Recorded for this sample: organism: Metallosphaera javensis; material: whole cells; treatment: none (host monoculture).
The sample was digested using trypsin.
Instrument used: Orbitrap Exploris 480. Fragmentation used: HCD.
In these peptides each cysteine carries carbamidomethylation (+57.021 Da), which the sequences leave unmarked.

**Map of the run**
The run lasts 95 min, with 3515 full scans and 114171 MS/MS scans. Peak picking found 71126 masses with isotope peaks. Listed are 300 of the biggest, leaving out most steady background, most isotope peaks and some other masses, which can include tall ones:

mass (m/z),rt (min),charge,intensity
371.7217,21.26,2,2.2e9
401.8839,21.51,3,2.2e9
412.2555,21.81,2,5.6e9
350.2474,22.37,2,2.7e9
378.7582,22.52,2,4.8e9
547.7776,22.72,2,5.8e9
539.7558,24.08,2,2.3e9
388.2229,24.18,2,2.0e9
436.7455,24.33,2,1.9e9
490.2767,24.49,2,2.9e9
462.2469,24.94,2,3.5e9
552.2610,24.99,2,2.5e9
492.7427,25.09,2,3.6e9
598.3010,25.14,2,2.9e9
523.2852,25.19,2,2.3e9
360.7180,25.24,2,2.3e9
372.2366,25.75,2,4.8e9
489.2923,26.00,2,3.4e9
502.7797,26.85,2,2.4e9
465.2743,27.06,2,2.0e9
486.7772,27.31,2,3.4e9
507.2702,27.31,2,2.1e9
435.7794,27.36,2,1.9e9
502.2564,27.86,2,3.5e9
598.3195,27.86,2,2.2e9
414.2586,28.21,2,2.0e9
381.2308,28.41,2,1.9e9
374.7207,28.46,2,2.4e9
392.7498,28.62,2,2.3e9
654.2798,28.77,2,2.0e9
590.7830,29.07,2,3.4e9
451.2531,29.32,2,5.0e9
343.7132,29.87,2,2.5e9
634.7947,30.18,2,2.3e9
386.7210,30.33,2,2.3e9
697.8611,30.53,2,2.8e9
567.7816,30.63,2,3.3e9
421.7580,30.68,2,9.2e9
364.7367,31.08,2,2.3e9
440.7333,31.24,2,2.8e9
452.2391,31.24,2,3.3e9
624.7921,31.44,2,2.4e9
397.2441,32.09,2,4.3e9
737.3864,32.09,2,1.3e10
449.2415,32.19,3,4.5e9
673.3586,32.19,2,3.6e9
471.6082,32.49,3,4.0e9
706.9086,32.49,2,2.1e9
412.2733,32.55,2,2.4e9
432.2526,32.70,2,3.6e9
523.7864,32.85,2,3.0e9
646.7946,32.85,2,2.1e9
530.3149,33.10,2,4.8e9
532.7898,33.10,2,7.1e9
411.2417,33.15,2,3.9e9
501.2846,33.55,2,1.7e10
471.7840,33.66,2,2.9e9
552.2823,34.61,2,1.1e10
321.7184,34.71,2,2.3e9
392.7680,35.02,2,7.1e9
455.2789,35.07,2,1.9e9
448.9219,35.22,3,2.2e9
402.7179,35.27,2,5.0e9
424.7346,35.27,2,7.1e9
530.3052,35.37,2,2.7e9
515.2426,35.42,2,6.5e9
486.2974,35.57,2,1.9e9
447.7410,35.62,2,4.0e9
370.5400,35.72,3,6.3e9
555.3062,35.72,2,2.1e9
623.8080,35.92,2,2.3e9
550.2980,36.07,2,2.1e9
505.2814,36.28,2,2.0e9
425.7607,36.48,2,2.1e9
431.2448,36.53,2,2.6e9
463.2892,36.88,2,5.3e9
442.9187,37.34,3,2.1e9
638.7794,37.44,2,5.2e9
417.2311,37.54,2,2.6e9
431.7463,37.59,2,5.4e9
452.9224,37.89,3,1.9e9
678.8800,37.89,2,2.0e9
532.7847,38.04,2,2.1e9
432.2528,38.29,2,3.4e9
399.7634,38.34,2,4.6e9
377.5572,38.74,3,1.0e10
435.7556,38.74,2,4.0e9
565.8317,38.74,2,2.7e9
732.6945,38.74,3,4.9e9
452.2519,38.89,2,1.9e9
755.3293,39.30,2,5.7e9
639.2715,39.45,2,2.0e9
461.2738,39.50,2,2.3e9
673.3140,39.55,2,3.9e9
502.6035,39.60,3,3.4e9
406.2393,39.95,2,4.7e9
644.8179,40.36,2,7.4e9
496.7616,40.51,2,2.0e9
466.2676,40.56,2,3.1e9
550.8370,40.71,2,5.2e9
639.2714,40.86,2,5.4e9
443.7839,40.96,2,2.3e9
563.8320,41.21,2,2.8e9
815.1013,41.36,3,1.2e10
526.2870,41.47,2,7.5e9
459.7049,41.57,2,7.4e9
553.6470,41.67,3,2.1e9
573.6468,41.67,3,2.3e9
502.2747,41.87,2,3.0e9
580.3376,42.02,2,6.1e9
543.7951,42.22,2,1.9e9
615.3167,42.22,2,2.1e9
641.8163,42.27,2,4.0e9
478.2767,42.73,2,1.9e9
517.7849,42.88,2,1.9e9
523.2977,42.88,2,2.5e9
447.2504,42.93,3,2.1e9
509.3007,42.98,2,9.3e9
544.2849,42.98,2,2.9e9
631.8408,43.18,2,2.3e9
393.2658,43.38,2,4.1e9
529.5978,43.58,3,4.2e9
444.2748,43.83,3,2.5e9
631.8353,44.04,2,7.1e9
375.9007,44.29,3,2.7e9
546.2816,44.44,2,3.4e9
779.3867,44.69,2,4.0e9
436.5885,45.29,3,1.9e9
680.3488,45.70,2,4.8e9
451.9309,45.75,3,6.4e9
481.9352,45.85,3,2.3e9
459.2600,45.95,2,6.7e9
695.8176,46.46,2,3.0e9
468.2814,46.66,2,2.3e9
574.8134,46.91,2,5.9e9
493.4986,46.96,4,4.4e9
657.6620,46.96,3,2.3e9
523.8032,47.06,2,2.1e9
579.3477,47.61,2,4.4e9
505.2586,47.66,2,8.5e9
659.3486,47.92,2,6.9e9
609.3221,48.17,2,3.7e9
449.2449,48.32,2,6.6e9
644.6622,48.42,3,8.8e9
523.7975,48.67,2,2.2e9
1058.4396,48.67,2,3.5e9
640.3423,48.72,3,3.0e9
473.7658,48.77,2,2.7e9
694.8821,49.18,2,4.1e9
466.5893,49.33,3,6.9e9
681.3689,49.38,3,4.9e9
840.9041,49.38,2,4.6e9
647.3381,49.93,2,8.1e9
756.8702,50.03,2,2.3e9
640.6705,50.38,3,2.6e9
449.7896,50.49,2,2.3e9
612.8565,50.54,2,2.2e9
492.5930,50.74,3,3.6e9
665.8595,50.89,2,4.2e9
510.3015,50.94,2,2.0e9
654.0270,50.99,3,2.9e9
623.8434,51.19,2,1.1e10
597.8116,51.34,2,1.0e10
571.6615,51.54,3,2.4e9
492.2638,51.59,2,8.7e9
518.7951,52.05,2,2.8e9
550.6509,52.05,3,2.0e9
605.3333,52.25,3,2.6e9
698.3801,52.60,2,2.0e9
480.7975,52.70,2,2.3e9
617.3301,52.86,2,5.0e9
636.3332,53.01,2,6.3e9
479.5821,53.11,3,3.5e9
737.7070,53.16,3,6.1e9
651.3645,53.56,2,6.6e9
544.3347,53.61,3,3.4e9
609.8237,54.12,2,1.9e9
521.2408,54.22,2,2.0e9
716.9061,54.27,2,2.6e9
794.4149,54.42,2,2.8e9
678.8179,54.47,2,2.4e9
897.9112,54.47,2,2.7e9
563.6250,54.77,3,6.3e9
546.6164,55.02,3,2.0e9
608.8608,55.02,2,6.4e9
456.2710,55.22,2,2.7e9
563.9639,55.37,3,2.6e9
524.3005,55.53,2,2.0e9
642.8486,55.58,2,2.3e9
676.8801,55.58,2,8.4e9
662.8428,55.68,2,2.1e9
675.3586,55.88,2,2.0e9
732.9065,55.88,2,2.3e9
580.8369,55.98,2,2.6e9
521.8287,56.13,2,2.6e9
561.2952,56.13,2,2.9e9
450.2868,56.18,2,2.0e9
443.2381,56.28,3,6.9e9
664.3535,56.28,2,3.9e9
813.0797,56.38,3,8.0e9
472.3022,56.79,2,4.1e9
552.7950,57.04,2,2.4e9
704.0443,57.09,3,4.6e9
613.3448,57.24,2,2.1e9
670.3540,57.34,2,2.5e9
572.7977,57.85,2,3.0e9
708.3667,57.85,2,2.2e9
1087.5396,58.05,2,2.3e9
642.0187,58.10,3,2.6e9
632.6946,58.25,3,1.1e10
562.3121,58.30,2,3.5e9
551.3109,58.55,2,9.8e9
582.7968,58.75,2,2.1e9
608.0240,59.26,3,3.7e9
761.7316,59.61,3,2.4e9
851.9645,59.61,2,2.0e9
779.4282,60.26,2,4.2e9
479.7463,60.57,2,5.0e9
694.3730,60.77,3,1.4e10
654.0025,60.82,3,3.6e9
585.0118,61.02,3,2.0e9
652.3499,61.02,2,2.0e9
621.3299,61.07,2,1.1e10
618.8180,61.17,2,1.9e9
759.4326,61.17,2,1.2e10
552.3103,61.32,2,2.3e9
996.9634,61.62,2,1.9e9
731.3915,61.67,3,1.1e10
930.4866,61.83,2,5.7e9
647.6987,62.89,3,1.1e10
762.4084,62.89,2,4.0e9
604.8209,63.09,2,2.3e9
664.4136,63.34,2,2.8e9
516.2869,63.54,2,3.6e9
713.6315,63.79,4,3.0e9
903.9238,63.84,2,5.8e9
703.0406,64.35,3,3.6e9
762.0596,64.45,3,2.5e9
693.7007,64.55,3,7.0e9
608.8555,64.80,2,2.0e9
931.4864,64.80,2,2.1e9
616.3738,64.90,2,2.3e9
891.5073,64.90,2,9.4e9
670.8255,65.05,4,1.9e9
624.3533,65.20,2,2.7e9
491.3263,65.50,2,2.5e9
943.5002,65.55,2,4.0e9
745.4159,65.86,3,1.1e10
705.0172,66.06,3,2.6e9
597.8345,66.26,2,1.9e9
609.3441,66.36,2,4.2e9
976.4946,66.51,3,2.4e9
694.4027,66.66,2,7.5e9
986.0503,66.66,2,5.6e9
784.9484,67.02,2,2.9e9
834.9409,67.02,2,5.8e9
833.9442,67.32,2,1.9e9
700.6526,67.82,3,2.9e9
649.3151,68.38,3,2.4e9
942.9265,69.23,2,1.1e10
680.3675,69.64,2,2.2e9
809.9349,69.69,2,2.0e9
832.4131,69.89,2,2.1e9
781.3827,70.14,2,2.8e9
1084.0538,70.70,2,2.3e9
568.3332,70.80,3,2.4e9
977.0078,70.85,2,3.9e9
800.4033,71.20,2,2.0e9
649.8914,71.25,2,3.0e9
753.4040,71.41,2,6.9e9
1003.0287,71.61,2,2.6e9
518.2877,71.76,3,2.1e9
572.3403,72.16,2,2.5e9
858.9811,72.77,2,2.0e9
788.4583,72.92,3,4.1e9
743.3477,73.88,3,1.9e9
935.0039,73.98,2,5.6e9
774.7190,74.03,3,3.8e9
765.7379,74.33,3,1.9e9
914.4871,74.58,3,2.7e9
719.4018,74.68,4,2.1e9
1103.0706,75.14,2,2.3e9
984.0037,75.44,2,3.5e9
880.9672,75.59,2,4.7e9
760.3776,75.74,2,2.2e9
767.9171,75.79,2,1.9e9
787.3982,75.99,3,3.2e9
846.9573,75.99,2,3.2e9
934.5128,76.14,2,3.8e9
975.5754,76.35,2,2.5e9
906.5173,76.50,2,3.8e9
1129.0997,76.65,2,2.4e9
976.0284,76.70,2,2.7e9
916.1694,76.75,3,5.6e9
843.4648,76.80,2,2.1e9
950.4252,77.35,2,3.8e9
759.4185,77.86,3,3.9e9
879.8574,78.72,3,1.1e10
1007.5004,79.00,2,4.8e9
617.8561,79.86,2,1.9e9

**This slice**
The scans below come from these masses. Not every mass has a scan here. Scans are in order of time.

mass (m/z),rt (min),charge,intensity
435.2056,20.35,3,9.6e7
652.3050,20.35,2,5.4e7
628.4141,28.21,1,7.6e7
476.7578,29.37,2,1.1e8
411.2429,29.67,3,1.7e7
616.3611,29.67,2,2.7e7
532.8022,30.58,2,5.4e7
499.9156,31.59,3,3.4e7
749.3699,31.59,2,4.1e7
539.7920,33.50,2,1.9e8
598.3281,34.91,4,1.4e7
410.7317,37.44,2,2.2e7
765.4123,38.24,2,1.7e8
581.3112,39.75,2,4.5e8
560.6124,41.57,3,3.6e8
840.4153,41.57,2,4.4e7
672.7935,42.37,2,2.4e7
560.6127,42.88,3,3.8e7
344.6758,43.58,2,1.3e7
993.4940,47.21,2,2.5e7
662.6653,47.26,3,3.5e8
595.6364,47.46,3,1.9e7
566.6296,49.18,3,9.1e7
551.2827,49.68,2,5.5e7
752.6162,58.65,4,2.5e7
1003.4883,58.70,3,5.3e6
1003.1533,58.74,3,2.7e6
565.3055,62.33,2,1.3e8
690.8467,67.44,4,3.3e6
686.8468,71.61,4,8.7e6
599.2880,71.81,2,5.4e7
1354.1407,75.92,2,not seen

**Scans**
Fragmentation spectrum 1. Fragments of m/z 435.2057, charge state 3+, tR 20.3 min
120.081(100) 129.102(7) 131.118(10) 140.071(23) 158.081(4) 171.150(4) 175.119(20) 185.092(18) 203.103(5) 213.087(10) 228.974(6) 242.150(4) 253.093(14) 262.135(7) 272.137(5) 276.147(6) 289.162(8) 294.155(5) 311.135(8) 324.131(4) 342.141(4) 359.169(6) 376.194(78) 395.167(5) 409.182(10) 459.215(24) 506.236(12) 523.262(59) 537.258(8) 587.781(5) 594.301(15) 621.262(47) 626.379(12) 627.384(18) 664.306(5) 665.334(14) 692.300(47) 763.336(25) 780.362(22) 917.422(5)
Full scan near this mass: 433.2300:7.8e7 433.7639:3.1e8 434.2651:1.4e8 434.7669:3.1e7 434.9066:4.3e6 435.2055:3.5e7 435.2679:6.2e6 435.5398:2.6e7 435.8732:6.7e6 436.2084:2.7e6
Interpretation: ETGVHDAAFSNR, probability 99%
Identified fragments:
120.081: imm. F
175.119: y1
203.103: a2
213.087: b2-H2O
253.093: int HD
262.135: y4(2+)
272.137: y2-NH3
289.162: y2
294.155: int GVH
311.135: b6-H2O(2+)
324.131: int HDA
359.169: y3-NH3
376.194: y3
395.167: int HDAA
409.182: int GVHD
459.215: y8(2+)
506.236: b5-H2O
523.262: y4
537.258: y10(2+)
587.781: y11(2+)
594.301: y5
621.262: b6-H2O
665.334: y6
692.300: b7-H2O
763.336: b8-H2O
780.362: y7
917.422: y8

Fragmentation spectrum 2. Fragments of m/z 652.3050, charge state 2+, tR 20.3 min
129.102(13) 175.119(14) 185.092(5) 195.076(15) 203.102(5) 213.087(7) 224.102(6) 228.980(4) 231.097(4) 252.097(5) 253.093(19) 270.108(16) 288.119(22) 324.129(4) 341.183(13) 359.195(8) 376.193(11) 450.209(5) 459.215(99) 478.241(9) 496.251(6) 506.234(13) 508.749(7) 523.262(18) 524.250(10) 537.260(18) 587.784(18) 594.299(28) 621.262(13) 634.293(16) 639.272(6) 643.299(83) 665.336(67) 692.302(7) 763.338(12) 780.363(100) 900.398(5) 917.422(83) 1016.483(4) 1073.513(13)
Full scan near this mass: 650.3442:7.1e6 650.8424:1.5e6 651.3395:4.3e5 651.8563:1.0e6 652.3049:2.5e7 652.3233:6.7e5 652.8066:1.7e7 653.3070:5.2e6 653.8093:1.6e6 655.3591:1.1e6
The same neutral mass as scan 1, in a different charge state and at about the same time. Shared peaks include scan 1's y4, y5, y6, y7, y8, y8(2+), y10(2+) and y11(2+).
Interpretation: ETGVHDAAFSNR, probability 99%
Identified fragments:
175.119: y1
203.102: a2
213.087: b2-H2O
231.097: b2
253.093: int HD
270.108: b3-H2O
288.119: b3
324.129: int HDA
376.193: y3
450.209: y8-H2O(2+)
459.215: y8(2+)
496.251: a5
506.234: b5-H2O
508.749: y9(2+)
523.262: y4
524.250: b5
537.260: y10(2+)
587.784: y11(2+)
594.299: y5
621.262: b6-H2O
639.272: b6
643.299: p-H2O(2+)
665.336: y6
692.302: b7-H2O
763.338: b8-H2O
780.363: y7
900.398: y8-NH3
917.422: y8
1016.483: y9
1073.513: y10

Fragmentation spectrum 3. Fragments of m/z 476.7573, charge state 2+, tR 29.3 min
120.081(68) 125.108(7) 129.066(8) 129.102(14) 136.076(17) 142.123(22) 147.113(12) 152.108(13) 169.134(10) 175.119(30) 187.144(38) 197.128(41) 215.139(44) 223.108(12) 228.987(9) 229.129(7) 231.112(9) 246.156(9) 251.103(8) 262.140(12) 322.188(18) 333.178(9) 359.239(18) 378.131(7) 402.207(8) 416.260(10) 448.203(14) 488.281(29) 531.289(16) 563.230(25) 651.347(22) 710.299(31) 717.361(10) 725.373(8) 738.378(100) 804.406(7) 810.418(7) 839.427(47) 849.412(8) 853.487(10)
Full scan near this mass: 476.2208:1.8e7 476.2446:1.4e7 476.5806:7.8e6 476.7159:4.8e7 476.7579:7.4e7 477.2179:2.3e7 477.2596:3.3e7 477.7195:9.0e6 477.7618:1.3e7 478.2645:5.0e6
Interpretation: LTSYELAR, probability 99%
Identified fragments:
136.076: imm. Y
175.119: y1
187.144: a2
197.128: b2-H2O
215.139: b2
223.108: int SY-CO
229.129: y2-NH3
246.156: y2
251.103: int SY
359.239: y3
488.281: y4
651.347: y5
738.378: y6
839.427: y7

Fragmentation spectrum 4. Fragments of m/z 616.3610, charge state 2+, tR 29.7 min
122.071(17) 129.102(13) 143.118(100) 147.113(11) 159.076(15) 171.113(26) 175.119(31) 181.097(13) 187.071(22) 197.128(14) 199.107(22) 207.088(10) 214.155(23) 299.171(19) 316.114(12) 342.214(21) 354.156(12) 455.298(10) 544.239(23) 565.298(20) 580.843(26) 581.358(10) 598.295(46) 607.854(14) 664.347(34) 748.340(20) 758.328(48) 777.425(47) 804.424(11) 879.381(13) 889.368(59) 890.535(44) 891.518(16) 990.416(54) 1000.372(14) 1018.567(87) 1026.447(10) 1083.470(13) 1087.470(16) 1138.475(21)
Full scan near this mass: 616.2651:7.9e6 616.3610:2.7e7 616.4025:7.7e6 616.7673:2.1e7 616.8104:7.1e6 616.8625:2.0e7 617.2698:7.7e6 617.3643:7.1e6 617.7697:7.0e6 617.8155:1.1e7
Interpretation: AK(+14.02)QILTTWTR, probability 90%
Identified fragments:
175.119: y1
197.128: b2-NH3
214.155: b2
342.214: b3
455.298: b4
580.843: y9(2+)
607.854: p-NH3(2+)
664.347: y5
777.425: y6
1018.567: y8

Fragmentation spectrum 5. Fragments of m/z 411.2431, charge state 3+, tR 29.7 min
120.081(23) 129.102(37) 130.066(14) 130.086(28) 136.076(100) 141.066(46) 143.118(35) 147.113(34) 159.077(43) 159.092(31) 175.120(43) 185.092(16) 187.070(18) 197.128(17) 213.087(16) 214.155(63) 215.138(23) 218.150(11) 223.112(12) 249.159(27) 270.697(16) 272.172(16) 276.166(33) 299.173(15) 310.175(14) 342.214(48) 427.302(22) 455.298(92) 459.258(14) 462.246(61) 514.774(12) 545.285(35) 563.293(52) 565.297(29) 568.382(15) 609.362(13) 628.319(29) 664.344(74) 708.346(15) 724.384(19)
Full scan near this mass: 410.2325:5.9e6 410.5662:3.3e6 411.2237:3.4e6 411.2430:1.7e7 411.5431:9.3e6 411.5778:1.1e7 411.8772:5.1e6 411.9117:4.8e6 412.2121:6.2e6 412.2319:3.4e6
Same neutral mass as scan 4, at another charge and at about the same time. Shared peaks include scan 4's b2, b3, b4, y1 and y5.
Interpretation: AK(+14.02)QILTTWTR, probability 90%
Identified fragments:
159.092: imm. W
175.120: y1
197.128: b2-NH3
214.155: b2
215.138: int LT
223.112: y3-NH3(2+)
276.166: y2
342.214: b3
427.302: a4
455.298: b4
462.246: y3
545.285: y4-H2O
563.293: y4
568.382: b5
664.344: y5

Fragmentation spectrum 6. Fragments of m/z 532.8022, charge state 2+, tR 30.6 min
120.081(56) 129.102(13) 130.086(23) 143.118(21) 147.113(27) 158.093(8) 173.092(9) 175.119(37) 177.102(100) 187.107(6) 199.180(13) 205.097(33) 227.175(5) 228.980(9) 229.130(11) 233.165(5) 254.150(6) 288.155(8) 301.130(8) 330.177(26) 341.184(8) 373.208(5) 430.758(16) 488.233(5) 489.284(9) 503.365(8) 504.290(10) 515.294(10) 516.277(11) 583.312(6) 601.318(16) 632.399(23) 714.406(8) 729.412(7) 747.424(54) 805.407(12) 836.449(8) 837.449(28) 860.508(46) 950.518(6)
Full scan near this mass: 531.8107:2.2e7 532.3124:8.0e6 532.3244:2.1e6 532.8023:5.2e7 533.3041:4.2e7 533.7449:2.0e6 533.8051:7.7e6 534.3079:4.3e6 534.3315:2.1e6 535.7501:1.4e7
Interpretation: GFLDEK(+14.02)TIK, probability 65% / GFLDE(+14.02)KTIK, probability 20%
Identified fragments under the best match:
120.081: imm. F
129.102: y1-H2O
130.086: y1-NH3
147.113: y1
177.102: a2
205.097: b2
373.208: int EK(+14.02)T
430.758: y7(2+)
488.233: int DEK(+14.02)T
504.290: y8(2+)
632.399: y5
729.412: y6-H2O
747.424: y6
805.407: b7
860.508: y7

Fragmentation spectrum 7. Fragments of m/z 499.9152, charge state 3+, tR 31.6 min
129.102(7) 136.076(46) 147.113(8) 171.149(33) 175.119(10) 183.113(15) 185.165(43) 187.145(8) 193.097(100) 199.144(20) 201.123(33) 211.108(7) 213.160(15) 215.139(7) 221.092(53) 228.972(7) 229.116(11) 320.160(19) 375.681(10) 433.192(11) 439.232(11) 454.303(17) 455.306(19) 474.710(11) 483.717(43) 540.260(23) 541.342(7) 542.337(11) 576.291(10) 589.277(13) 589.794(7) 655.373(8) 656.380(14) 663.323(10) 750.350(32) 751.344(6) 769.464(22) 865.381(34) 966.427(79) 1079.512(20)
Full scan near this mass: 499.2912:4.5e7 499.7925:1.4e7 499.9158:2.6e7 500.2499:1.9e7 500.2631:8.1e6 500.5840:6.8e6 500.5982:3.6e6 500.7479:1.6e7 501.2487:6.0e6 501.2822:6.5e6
Interpretation: GYVVITDSSHYTR, probability 99%
Identified fragments:
136.076: imm. Y
171.149: int VV-CO
175.119: y1
185.165: int VI-CO
187.145: int IT-CO
193.097: a2
199.144: int VV
213.160: int VI
215.139: int IT
221.092: b2
320.160: b3
375.681: y6(2+)
433.192: y7(2+)
439.232: y3
474.710: y8-H2O(2+)
483.717: y8(2+)
540.260: y9(2+)
576.291: y4
589.794: y10(2+)
663.323: y5
750.350: y6
865.381: y7
966.427: y8
1079.512: y9

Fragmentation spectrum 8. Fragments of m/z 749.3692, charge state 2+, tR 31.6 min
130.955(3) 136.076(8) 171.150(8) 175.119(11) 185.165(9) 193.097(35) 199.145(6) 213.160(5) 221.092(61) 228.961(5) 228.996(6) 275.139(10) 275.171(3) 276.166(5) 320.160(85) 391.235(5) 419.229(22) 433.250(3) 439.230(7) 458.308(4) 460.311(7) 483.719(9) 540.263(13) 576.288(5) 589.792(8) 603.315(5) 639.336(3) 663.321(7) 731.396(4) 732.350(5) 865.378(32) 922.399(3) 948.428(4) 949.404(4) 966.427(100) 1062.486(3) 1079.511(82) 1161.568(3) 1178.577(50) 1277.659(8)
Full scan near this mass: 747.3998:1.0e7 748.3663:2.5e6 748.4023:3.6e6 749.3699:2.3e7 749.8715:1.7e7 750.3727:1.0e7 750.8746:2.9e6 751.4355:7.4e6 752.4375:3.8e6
Same neutral mass as scan 7, at another charge and at about the same time. Recurring here: that scan's y4, y5, y7, y8, y8(2+), y9, y9(2+) and y10(2+).
Interpretation: GYVVITDSSHYTR, probability 99%
Identified fragments:
136.076: imm. Y
171.150: int VV-CO
175.119: y1
185.165: int VI-CO
193.097: a2
199.145: int VV
213.160: int VI
221.092: b2
276.166: y2
320.160: b3
391.235: a4
419.229: b4
439.230: y3
483.719: y8(2+)
540.263: y9(2+)
576.288: y4
589.792: y10(2+)
663.321: y5
865.378: y7
949.404: y8-NH3
966.427: y8
1062.486: y9-NH3
1079.511: y9
1178.577: y10
1277.659: y11

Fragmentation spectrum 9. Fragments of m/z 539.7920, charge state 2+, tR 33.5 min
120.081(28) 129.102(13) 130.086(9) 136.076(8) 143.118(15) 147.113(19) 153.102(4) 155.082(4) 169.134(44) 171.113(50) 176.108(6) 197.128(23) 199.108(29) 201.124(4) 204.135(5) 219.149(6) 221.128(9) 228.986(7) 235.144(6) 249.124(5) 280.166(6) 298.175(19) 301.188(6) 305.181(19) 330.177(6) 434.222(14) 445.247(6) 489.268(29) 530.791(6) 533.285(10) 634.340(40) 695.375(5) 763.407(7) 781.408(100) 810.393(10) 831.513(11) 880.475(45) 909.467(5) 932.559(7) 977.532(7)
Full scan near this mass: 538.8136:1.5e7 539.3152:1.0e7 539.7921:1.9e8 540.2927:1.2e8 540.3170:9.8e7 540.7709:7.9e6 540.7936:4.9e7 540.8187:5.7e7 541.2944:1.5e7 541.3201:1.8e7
Interpretation: TPVFTVESAK, probability 99%
Identified fragments:
120.081: imm. F
129.102: y1-H2O
130.086: y1-NH3
147.113: y1
169.134: int PV-CO
171.113: a2
197.128: int PV
199.108: b2
201.124: y2-NH3
221.128: int FT-CO
249.124: int FT
280.166: b3-H2O
298.175: b3
305.181: y3
434.222: y4
445.247: b4
489.268: y9(2+)
530.791: p-H2O(2+)
634.340: y6
781.408: y7
880.475: y8
977.532: y9

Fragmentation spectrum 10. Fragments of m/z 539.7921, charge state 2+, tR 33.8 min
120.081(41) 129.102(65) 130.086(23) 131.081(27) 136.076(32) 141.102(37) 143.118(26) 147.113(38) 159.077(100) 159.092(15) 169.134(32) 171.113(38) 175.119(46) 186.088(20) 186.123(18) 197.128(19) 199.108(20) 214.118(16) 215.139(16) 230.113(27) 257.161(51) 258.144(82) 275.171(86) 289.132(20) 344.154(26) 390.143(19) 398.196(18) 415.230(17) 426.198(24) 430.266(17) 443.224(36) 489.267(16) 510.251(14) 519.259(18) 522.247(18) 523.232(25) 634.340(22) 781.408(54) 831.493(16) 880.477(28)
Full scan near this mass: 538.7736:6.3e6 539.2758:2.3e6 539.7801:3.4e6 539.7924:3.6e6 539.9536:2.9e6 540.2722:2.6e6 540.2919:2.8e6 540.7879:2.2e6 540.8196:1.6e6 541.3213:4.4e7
Same precursor as scan 9 and at about the same time. Shared peaks include scan 9's b2, y1, y6, y7, y8 and y9(2+).
Interpretation: TPVFTVESAK, probability 99%
Identified fragments:
120.081: imm. F
129.102: y1-H2O
130.086: y1-NH3
147.113: y1
171.113: a2
199.108: b2
258.144: y5-H2O(2+)
489.267: y9(2+)
634.340: y6
781.408: y7
880.477: y8

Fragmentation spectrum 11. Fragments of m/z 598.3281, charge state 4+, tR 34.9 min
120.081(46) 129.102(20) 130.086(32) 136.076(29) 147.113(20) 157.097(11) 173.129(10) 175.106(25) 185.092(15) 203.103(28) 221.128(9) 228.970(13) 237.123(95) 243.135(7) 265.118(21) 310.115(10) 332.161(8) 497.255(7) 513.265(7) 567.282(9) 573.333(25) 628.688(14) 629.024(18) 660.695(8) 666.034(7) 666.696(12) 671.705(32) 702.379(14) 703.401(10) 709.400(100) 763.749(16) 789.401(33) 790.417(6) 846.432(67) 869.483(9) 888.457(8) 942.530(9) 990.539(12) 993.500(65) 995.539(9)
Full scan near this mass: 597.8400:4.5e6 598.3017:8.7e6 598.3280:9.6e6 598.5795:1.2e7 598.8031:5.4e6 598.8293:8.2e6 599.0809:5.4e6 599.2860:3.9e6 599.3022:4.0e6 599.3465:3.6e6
Interpretation: unidentified

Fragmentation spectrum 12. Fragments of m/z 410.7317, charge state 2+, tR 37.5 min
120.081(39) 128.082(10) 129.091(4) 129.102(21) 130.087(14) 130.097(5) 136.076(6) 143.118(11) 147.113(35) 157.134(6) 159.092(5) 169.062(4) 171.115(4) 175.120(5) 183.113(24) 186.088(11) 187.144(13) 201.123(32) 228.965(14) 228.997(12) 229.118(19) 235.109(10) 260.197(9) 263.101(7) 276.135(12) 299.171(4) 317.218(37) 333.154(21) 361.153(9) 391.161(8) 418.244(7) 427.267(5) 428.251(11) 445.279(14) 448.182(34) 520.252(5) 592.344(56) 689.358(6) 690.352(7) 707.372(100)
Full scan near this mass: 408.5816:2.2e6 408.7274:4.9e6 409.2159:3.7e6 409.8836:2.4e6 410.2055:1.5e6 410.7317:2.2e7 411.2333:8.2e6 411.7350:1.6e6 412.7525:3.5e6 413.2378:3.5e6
Interpretation: LDFQGIK, probability 98%
Identified fragments:
120.081: imm. F
129.102: y1-H2O
130.087: y1-NH3
143.118: int GI-CO
147.113: y1
171.115: int GI
186.088: int QG
201.123: a2
229.118: b2
235.109: int DF-CO
260.197: y2
263.101: int DF
276.135: int FQ
299.171: int QGI
317.218: y3
333.154: int FQG
391.161: int DFQ
427.267: y4-H2O
428.251: y4-NH3
445.279: y4
448.182: int DFQG
592.344: y5
689.358: y6-H2O
690.352: y6-NH3
707.372: y6

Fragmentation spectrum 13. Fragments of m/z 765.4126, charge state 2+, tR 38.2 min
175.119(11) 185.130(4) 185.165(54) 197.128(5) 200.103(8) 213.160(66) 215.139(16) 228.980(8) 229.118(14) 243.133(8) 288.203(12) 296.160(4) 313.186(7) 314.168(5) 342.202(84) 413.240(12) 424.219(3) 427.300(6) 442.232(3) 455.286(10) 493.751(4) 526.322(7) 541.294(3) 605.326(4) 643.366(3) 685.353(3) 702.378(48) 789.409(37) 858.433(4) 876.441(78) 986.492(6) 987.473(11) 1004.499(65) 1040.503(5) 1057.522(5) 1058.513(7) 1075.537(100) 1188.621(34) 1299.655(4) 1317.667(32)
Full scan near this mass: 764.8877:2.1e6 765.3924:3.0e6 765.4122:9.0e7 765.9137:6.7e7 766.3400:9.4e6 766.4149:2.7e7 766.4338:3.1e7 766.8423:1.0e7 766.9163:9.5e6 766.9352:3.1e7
Interpretation: IVEIAQSSPSTEIR, probability 99%
Identified fragments:
175.119: y1
185.130: int IA
185.165: a2
200.103: int AQ
213.160: b2
215.139: int EI-CO
229.118: int VE
243.133: int EI
288.203: y2
296.160: int EIA-H2O
313.186: int IAQ
314.168: int EIA
342.202: b3
413.240: int VEIA
442.232: int EIAQ
455.286: b4
493.751: y9-H2O(2+)
526.322: b5
605.326: y5
685.353: y6-NH3
702.378: y6
789.409: y7
858.433: y8-H2O
876.441: y8
986.492: y9-H2O
987.473: y9-NH3
1004.499: y9
1057.522: y10-H2O
1058.513: y10-NH3
1075.537: y10
1188.621: y11
1299.655: y12-H2O
1317.667: y12

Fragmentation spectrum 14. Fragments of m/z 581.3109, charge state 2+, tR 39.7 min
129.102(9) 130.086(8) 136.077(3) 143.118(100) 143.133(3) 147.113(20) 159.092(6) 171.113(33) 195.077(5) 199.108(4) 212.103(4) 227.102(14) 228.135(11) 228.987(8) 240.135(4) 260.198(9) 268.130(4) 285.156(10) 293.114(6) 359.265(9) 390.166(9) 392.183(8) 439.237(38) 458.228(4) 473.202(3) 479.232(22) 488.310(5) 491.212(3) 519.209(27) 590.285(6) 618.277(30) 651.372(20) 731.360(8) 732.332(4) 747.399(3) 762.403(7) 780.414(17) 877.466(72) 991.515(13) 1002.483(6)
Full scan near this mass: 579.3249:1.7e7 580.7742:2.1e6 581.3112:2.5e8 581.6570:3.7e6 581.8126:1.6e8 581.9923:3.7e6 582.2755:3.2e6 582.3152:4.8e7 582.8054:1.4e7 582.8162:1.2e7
Interpretation: GLNPDYEIIK, probability 85%
Identified fragments:
129.102: y1-H2O
130.086: y1-NH3
136.077: imm. Y
143.118: a2
147.113: y1
171.113: b2
212.103: int NP
228.135: int LN
260.198: y2
268.130: b3-NH3
285.156: b3
293.114: int YE
439.237: y7(2+)
618.277: int PDYEI
731.360: int PDYEII
762.403: y6-H2O
780.414: y6
877.466: y7
991.515: y8

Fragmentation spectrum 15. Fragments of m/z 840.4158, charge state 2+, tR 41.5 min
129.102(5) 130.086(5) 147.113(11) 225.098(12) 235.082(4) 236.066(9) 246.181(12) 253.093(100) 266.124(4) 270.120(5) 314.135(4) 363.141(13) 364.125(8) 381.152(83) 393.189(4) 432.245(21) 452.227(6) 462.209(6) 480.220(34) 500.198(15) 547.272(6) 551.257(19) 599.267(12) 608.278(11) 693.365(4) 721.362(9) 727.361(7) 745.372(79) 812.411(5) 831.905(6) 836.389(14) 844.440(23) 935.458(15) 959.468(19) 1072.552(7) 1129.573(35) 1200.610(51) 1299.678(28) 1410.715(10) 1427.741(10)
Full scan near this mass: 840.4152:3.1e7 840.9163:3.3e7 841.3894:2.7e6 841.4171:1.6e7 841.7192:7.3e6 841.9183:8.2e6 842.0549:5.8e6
Interpretation: DHQVAGIDVPTDGEVK, probability 99%
Identified fragments:
129.102: y1-H2O
130.086: y1-NH3
147.113: y1
225.098: a2
235.082: b2-H2O
246.181: y2
253.093: b2
266.124: int HQ
314.135: int PTD
363.141: b3-H2O
364.125: b3-NH3
381.152: b3
432.245: y4
452.227: a4
462.209: b4-H2O
480.220: b4
500.198: int PTDGE
547.272: y5
551.257: b5
599.267: int PTDGEV
608.278: b6
693.365: a7
721.362: b7
727.361: y7-H2O
745.372: y7
831.905: p-NH3(2+)
836.389: b8
844.440: y8
935.458: b9
959.468: y9
1072.552: y10
1129.573: y11
1200.610: y12
1299.678: y13
1410.715: y14-NH3
1427.741: y14

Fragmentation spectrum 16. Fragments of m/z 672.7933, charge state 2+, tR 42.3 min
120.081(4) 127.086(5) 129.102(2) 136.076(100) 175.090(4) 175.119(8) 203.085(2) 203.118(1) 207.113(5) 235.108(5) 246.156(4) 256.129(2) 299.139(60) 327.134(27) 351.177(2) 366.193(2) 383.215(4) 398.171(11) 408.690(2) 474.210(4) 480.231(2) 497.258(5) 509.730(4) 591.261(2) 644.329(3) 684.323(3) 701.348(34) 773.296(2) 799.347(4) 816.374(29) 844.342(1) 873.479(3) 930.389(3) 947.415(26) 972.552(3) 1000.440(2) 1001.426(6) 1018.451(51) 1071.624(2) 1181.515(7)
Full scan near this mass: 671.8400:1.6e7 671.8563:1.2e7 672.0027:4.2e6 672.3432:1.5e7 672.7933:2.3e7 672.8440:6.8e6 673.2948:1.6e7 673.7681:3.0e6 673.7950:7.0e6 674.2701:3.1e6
Interpretation: YYAMDGFNHAR, probability 99%
Identified fragments:
120.081: imm. F
136.076: imm. Y
175.090: int AM-CO
175.119: y1
203.085: int AM
207.113: int YA-CO
235.108: int YA
246.156: y2
299.139: a2
327.134: b2
351.177: y6(2+)
383.215: y3
398.171: b3
408.690: y7(2+)
474.210: y8(2+)
480.231: y4-NH3
497.258: y4
509.730: y9(2+)
591.261: y10(2+)
644.329: y5
684.323: y6-NH3
701.348: y6
799.347: y7-NH3
816.374: y7
930.389: y8-NH3
947.415: y8
1000.440: y9-H2O
1001.426: y9-NH3
1018.451: y9
1181.515: y10

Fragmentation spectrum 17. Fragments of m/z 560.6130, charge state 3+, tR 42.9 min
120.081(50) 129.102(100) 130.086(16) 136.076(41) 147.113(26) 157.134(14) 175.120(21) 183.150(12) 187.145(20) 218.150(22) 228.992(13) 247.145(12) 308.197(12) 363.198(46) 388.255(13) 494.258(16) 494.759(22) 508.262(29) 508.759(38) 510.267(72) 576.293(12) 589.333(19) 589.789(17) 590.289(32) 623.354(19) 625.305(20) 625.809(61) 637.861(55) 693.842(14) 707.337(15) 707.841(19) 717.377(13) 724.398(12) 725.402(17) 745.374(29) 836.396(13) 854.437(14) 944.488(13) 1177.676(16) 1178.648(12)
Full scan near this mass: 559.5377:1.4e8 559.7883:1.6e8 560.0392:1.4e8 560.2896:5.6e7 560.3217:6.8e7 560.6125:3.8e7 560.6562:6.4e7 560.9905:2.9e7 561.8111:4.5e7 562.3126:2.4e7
The same neutral mass as scan 15, in a different charge state. Recurring here: scan 15's b8, y1 and y7.
Interpretation: DHQVAGIDVPTDGEVK, probability 60%
Identified fragments:
129.102: y1-H2O
130.086: y1-NH3
147.113: y1
745.374: y7
836.396: b8

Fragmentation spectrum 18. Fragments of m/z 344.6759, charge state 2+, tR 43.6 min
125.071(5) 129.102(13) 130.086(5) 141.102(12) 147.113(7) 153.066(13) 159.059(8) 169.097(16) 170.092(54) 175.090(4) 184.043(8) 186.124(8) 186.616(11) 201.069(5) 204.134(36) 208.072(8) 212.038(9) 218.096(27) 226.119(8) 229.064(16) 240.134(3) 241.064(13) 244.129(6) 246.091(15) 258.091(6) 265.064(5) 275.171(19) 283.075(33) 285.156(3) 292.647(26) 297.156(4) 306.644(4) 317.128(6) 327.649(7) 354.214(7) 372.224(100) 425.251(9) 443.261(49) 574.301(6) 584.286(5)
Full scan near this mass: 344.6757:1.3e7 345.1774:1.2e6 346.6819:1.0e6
Interpretation: NMAPAGK, probability 99%
Identified fragments:
129.102: y1-H2O
130.086: y1-NH3
141.102: int AP-CO
147.113: y1
169.097: int AP
186.124: y2-H2O
186.616: y4(2+)
204.134: y2
218.096: a2
226.119: int PAG
229.064: b2-NH3
240.134: int APA
246.091: b2
275.171: y3
297.156: int APAG
317.128: b3
354.214: y4-H2O
372.224: y4
443.261: y5
574.301: y6

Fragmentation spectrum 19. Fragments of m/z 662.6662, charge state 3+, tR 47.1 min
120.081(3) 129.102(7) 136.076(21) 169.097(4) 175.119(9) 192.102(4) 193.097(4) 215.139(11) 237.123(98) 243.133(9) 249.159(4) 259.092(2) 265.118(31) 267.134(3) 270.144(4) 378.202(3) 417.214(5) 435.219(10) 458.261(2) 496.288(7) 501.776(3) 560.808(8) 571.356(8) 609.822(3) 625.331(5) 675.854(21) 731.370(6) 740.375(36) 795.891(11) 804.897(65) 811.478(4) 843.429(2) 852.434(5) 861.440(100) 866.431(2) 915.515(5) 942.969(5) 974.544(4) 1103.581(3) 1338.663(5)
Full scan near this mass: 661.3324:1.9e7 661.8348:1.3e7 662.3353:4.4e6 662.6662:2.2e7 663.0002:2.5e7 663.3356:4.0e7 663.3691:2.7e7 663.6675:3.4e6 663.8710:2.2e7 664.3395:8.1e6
Interpretation: TYLEETEEYTRPIVSR, probability 99%
Identified fragments:
136.076: imm. Y
175.119: y1
215.139: int LE-CO
237.123: a2
243.133: int LE
259.092: int EE
265.118: b2
378.202: b3
496.288: y8(2+)
560.808: y9(2+)
571.356: y5
625.331: y10(2+)
675.854: y11(2+)
731.370: y12-H2O(2+)
740.375: y12(2+)
795.891: y13-H2O(2+)
804.897: y13(2+)
811.478: y7-NH3
852.434: y14-H2O(2+)
861.440: y14(2+)
942.969: y15(2+)
974.544: y8-NH3
1103.581: y9-NH3

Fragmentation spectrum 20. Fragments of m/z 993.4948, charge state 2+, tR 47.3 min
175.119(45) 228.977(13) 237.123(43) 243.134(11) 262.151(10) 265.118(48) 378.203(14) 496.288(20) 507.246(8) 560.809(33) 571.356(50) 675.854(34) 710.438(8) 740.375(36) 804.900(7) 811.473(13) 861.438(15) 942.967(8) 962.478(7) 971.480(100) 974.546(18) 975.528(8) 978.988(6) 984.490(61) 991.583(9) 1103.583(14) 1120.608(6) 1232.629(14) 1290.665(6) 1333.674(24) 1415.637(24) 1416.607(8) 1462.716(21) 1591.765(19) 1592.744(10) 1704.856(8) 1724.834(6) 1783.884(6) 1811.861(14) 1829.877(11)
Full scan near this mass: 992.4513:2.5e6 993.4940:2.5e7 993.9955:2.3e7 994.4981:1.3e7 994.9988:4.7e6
Same neutral mass as scan 19, at another charge and at about the same time. Recurring here: that scan's y5, y8(2+), y9(2+), y11(2+), y12(2+), y13(2+), y14(2+) and y15(2+).
Interpretation: TYLEETEEYTRPIVSR, probability 99%
Identified fragments:
175.119: y1
237.123: a2
243.134: int LE
262.151: y2
265.118: b2
378.203: b3
496.288: y8(2+)
507.246: b4
560.809: y9(2+)
571.356: y5
675.854: y11(2+)
710.438: y6-NH3
740.375: y12(2+)
804.900: y13(2+)
811.473: y7-NH3
861.438: y14(2+)
942.967: y15(2+)
974.546: y8-NH3
984.490: p-H2O(2+)
1103.583: y9-NH3
1120.608: y9
1232.629: y10-NH3
1333.674: y11-NH3
1415.637: b11
1462.716: y12-NH3
1591.765: y13-NH3
1704.856: y14-NH3
1724.834: b14
1783.884: a15
1811.861: b15

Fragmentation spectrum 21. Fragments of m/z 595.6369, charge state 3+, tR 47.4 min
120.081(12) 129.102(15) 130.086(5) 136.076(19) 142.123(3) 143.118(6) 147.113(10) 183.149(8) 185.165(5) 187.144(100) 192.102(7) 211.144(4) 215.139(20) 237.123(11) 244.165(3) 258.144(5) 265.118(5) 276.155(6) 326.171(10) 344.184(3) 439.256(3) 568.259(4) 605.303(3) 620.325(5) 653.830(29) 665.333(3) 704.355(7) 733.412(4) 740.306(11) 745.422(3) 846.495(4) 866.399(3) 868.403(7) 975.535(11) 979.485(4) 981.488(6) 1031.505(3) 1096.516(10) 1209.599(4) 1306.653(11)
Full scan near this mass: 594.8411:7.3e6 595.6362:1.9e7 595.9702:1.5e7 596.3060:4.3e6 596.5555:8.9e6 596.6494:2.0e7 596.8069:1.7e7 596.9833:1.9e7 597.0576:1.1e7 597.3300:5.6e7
Interpretation: TLYTPLDLKGDYEEK, probability 99%
Identified fragments:
129.102: y1-H2O
130.086: y1-NH3
136.076: imm. Y
147.113: y1
183.149: int PL-CO
187.144: a2
211.144: int PL
215.139: b2
237.123: int YT-CO
258.144: y2-H2O
265.118: int YT
276.155: y2
326.171: int PLD
439.256: int PLDL
568.259: y4
605.303: y10(2+)
653.830: y11(2+)
704.355: y12(2+)
740.306: y6
868.403: y7
981.488: y8
1096.516: y9
1209.599: y10
1306.653: y11

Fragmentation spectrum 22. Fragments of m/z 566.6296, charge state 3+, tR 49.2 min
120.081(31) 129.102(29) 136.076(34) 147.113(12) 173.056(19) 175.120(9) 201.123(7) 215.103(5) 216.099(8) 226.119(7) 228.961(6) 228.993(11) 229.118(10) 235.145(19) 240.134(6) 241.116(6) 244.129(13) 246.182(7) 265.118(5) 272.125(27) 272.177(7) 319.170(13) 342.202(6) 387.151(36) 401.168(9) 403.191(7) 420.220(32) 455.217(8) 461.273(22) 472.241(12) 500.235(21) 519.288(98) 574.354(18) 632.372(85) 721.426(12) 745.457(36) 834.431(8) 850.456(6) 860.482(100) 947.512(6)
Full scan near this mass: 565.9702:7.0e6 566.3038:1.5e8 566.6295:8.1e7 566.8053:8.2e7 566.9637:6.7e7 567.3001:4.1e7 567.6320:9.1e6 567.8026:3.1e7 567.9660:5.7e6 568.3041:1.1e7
Interpretation: VYEKDVNEFLSQVK, probability 90%
Identified fragments:
120.081: imm. F
129.102: y1-H2O
136.076: imm. Y
147.113: y1
235.145: a2
246.182: y2
461.273: y4
574.354: y5
721.426: y6

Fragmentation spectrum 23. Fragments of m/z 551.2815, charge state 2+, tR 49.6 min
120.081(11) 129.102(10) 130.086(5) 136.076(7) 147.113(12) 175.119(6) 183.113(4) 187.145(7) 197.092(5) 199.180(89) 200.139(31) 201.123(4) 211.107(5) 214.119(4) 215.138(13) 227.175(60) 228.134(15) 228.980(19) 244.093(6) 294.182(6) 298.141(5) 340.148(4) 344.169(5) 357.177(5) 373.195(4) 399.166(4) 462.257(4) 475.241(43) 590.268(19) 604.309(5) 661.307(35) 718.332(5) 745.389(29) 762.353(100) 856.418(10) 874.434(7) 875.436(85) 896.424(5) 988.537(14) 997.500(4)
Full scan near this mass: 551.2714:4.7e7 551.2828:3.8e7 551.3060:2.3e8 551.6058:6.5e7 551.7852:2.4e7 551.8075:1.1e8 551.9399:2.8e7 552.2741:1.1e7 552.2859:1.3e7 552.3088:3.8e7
Interpretation: NLEPWDSLK, probability 99%
Identified fragments:
129.102: y1-H2O
130.086: y1-NH3
147.113: y1
200.139: a2
211.107: b2-NH3
228.134: b2
340.148: b3-NH3
357.177: b3
373.195: y6(2+)
462.257: y4
745.389: y6
856.418: y7-H2O
874.434: y7
Looks chimeric with: LLITADGGWR, charge 2, m/z 551.31; its peaks: y1 175.119, b2 227.175, y4 475.241, y5 590.268, y6 661.307, y7 762.353, y8 875.436

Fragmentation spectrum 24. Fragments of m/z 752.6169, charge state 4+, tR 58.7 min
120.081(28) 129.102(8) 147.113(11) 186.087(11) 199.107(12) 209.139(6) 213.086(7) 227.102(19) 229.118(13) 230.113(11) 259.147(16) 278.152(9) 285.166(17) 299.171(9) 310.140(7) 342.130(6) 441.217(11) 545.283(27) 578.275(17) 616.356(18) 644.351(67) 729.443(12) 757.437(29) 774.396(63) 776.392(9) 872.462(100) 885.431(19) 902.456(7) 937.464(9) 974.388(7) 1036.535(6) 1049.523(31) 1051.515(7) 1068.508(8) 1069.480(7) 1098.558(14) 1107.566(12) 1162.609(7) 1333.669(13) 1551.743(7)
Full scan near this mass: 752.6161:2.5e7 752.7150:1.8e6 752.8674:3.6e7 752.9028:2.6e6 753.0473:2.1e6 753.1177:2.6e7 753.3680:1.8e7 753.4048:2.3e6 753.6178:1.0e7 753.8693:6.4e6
Interpretation: RQPYVIDPETQESMGNIFQPVHYMK, probability 99%
Identified fragments:
120.081: imm. F
129.102: y1-H2O
147.113: y1
199.107: int PE-CO
213.086: int DP
227.102: int PE
229.118: int ID
230.113: int TQ
278.152: y2
285.166: b2
342.130: int DPE
441.217: y3
545.283: b4
578.275: y4
616.356: a5
644.351: b5
729.443: a6
757.437: b6
774.396: y6
872.462: b7
885.431: y7-NH3
902.456: y7
1049.523: y8
1098.558: b9
1162.609: y9
1333.669: y11
1551.743: y13

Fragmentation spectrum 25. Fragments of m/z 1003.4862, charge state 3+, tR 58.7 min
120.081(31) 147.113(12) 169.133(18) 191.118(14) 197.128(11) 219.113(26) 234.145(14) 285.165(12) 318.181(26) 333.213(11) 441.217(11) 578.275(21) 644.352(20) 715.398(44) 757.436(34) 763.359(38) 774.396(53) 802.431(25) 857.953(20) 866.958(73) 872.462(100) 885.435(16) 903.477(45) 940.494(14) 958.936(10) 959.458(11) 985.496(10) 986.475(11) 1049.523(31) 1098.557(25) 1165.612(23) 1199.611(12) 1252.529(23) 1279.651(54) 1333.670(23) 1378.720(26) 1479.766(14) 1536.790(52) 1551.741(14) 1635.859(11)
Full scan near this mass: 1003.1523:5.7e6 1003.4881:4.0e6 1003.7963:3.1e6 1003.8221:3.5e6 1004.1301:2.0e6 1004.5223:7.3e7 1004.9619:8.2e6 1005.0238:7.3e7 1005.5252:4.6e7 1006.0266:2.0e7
Interpretation: RQPYVIDPETQESMGNIFQPVHYMK via the M+1 peak, probability 99%
Identified fragments:
120.081: imm. F
147.113: y1
169.133: int PV-CO
197.128: int PV
285.165: b2
441.217: y3
578.275: y4
644.352: b5
757.436: b6
774.396: y6
872.462: b7
885.435: y7-NH3
1049.523: y8
1098.557: b9
1199.611: b10
1333.670: y11
1551.741: y13

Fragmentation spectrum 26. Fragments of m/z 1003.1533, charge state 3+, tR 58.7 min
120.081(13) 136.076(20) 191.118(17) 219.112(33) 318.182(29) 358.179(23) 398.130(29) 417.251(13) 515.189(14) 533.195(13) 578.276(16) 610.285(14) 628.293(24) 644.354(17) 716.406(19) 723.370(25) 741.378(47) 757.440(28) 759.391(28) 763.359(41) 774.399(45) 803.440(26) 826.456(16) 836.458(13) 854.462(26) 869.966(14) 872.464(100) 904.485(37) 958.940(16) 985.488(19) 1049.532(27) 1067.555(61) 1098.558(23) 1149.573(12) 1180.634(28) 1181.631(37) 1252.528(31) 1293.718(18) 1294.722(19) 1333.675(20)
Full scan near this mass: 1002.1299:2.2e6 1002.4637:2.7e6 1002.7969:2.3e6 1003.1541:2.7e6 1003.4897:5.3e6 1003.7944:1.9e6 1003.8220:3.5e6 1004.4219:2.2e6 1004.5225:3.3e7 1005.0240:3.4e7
The same neutral mass as scan 24, in a different charge state and at about the same time. Shared peaks include that scan's b5, b6, b7, b9, y4, y6, y8 and y11.
Interpretation: RQPYVIDPETQESMGNIFQPVHYMK, probability 90%
Identified fragments:
120.081: imm. F
136.076: imm. Y
578.276: y4
628.293: int PVHYM
644.354: b5
757.440: b6
774.399: y6
854.462: b7-H2O
872.464: b7
1049.532: y8
1098.558: b9
1333.675: y11

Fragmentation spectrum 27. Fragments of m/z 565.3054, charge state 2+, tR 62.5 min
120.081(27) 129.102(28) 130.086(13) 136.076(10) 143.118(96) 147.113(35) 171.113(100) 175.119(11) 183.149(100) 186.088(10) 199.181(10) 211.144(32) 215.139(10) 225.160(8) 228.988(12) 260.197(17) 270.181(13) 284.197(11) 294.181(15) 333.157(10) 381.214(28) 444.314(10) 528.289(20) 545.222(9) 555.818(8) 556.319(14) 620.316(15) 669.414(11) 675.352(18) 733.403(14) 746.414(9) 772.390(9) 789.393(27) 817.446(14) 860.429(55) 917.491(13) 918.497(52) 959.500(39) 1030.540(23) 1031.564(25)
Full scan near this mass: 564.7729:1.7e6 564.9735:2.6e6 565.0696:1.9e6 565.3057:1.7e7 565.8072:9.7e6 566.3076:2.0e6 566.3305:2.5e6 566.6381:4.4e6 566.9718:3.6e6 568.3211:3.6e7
Interpretation: VAVANFFSFK, probability 99%
Identified fragments:
120.081: imm. F
129.102: y1-H2O
130.086: y1-NH3
143.118: a2
147.113: y1
171.113: b2
186.088: int AN
270.181: b3
294.181: y2
333.157: int ANF
381.214: y3
675.352: y5
789.393: y6
860.429: y7
959.500: y8
1030.540: y9

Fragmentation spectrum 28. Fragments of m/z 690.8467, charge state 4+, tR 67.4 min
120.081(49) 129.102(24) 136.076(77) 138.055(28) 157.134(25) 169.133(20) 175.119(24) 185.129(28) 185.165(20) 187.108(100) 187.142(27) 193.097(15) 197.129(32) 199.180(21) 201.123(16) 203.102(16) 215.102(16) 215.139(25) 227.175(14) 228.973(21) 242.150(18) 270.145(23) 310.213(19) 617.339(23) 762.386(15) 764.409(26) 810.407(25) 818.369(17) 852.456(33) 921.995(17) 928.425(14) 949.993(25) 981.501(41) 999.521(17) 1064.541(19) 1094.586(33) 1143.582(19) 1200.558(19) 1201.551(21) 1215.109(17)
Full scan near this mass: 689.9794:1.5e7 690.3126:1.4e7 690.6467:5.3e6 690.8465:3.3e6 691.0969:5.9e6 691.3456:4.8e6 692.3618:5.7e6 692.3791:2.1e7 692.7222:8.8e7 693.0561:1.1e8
Interpretation: IAM(+15.99)GSGTEVEEVRELIEHFNTVQR, probability 90%
Identified fragments:
120.081: imm. F
157.134: a2
175.119: y1
185.129: b2
617.339: y5
762.386: y19(3+)
764.409: y6
810.407: y21(3+)
949.993: y15(2+)
999.521: y16(2+)
1143.582: y9
1201.551: b12-H2O
1215.109: y21(2+)

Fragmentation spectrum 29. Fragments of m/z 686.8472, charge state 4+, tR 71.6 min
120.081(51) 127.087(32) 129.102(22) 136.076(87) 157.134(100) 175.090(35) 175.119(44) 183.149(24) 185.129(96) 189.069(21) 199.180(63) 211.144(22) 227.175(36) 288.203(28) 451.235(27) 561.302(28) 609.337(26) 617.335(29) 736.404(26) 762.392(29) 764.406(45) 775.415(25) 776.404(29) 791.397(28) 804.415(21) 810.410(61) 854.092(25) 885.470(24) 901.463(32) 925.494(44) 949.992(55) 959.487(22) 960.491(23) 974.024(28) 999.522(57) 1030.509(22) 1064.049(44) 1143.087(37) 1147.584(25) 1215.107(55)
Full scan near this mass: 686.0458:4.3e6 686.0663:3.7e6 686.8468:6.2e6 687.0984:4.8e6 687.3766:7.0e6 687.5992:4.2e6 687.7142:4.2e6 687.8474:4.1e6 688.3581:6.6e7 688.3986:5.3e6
Compared with scan 28, this peptide measures about 16.00 Da lighter. Shared peaks include scan 28's y1, y5, y6, y15(2+), y16(2+), y19(3+), y21(2+) and y21(3+).
Interpretation: IAMGSGTEVEEVRELIEHFNTVQR, probability 99%
Identified fragments:
120.081: imm. F
157.134: a2
175.119: y1
185.129: b2
189.069: int MG
199.180: int LI-CO
227.175: int LI
451.235: y7(2+)
617.335: y5
762.392: y19(3+)
764.406: y6
791.397: y20(3+)
810.410: y21(3+)
854.092: y22(3+)
885.470: y14(2+)
901.463: y7
949.992: y15(2+)
999.522: y16(2+)
1030.509: y8
1064.049: y17(2+)
1143.087: y19(2+)
1215.107: y21(2+)

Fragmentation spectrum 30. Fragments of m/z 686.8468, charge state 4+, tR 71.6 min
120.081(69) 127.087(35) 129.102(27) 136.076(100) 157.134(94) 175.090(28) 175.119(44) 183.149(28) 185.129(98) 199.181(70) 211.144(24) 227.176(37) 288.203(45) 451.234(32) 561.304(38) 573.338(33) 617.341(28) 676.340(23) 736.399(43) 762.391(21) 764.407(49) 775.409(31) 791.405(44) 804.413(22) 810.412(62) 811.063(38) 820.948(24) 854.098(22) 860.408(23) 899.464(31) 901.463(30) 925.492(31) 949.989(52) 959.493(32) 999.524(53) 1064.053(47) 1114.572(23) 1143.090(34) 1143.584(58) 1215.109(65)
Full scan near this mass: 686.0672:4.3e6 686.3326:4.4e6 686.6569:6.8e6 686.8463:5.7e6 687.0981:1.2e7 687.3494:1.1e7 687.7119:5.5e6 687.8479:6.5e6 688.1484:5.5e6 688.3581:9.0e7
The same precursor as scan 29 and at about the same time. Shared peaks include that scan's y16(2+), y17(2+), y19(2+), y19(3+), y20(3+), y21(2+), y21(3+) and y22(3+).
Interpretation: IAMGSGTEVEEVRELIEHFNTVQR, probability 99%
Identified fragments:
120.081: imm. F
157.134: a2
175.119: y1
185.129: b2
199.181: int LI-CO
227.176: int LI
451.234: y7(2+)
617.341: y5
762.391: y19(3+)
764.407: y6
791.405: y20(3+)
810.412: y21(3+)
820.948: y13(2+)
854.098: y22(3+)
901.463: y7
949.989: y15(2+)
999.524: y16(2+)
1064.053: y17(2+)
1114.572: y18(2+)
1143.090: y19(2+)
1143.584: y9
1215.109: y21(2+)

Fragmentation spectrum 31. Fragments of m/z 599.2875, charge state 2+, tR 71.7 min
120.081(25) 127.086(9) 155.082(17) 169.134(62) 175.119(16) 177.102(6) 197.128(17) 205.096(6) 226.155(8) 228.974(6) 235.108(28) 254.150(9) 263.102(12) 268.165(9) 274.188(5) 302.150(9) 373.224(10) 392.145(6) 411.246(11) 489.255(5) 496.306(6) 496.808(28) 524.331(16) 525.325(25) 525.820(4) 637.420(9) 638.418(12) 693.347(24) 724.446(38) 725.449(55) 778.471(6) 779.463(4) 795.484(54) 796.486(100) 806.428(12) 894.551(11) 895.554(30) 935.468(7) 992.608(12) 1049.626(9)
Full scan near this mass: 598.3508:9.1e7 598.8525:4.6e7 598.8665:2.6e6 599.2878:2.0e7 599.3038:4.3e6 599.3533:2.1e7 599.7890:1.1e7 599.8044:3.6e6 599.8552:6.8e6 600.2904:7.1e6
Interpretation: DFEIGFGWAR, probability 99%
Identified fragments:
120.081: imm. F
175.119: y1
235.108: a2
263.102: b2
392.145: b3
489.255: y4
693.347: y6
806.428: y7
935.468: y8

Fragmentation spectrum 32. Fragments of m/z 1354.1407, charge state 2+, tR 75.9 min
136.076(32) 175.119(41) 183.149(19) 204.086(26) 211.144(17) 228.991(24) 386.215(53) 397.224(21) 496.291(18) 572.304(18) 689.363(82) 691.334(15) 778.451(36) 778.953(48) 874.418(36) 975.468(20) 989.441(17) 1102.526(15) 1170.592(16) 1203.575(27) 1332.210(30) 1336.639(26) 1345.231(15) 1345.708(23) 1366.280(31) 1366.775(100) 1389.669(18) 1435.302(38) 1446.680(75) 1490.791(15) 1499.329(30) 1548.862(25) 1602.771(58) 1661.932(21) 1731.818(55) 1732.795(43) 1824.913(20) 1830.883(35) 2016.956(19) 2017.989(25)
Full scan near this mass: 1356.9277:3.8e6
Interpretation: YTDTPIWVEGVGWTLDNTSWPNR, probability 99%
Identified fragments:
136.076: imm. Y
175.119: y1
183.149: int PI-CO
211.144: int PI
386.215: y3
397.224: int PIW
496.291: int PIWV
691.334: b6
874.418: y7
989.441: y8
1102.526: y9
1203.575: y10
1389.669: y11
1446.680: y12
1602.771: y14
1731.818: y15
1830.883: y16
2016.956: y17

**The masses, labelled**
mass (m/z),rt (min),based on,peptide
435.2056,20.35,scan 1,ETGVHDAAFSNR
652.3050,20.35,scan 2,ETGVHDAAFSNR
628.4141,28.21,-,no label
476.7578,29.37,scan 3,LTSYELAR
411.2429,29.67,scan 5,AK(+14.02)QILTTWTR
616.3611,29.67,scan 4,AK(+14.02)QILTTWTR
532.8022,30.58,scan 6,GFLDEK(+14.02)TIK (site uncertain)
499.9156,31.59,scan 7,GYVVITDSSHYTR
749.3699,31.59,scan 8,GYVVITDSSHYTR
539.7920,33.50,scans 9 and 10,TPVFTVESAK
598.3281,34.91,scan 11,no label
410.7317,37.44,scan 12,LDFQGIK
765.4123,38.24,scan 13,IVEIAQSSPSTEIR
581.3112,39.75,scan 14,GLNPDYEIIK
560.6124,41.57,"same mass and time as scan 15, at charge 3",DHQVAGIDVPTDGEVK
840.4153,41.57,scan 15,DHQVAGIDVPTDGEVK
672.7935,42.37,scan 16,YYAMDGFNHAR
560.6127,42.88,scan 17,DHQVAGIDVPTDGEVK (uncertain)
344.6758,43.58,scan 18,NMAPAGK
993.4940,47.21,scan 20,TYLEETEEYTRPIVSR
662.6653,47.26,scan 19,TYLEETEEYTRPIVSR
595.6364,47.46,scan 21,TLYTPLDLKGDYEEK
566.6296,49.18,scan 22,VYEKDVNEFLSQVK
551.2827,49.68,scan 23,NLEPWDSLK
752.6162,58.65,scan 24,RQPYVIDPETQESMGNIFQPVHYMK
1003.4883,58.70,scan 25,RQPYVIDPETQESMGNIFQPVHYMK via the M+1 peak
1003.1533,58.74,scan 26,RQPYVIDPETQESMGNIFQPVHYMK
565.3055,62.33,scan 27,VAVANFFSFK
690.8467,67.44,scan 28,IAM(+15.99)GSGTEVEEVRELIEHFNTVQR
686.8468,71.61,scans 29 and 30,IAMGSGTEVEEVRELIEHFNTVQR
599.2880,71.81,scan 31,DFEIGFGWAR
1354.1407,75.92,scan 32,YTDTPIWVEGVGWTLDNTSWPNR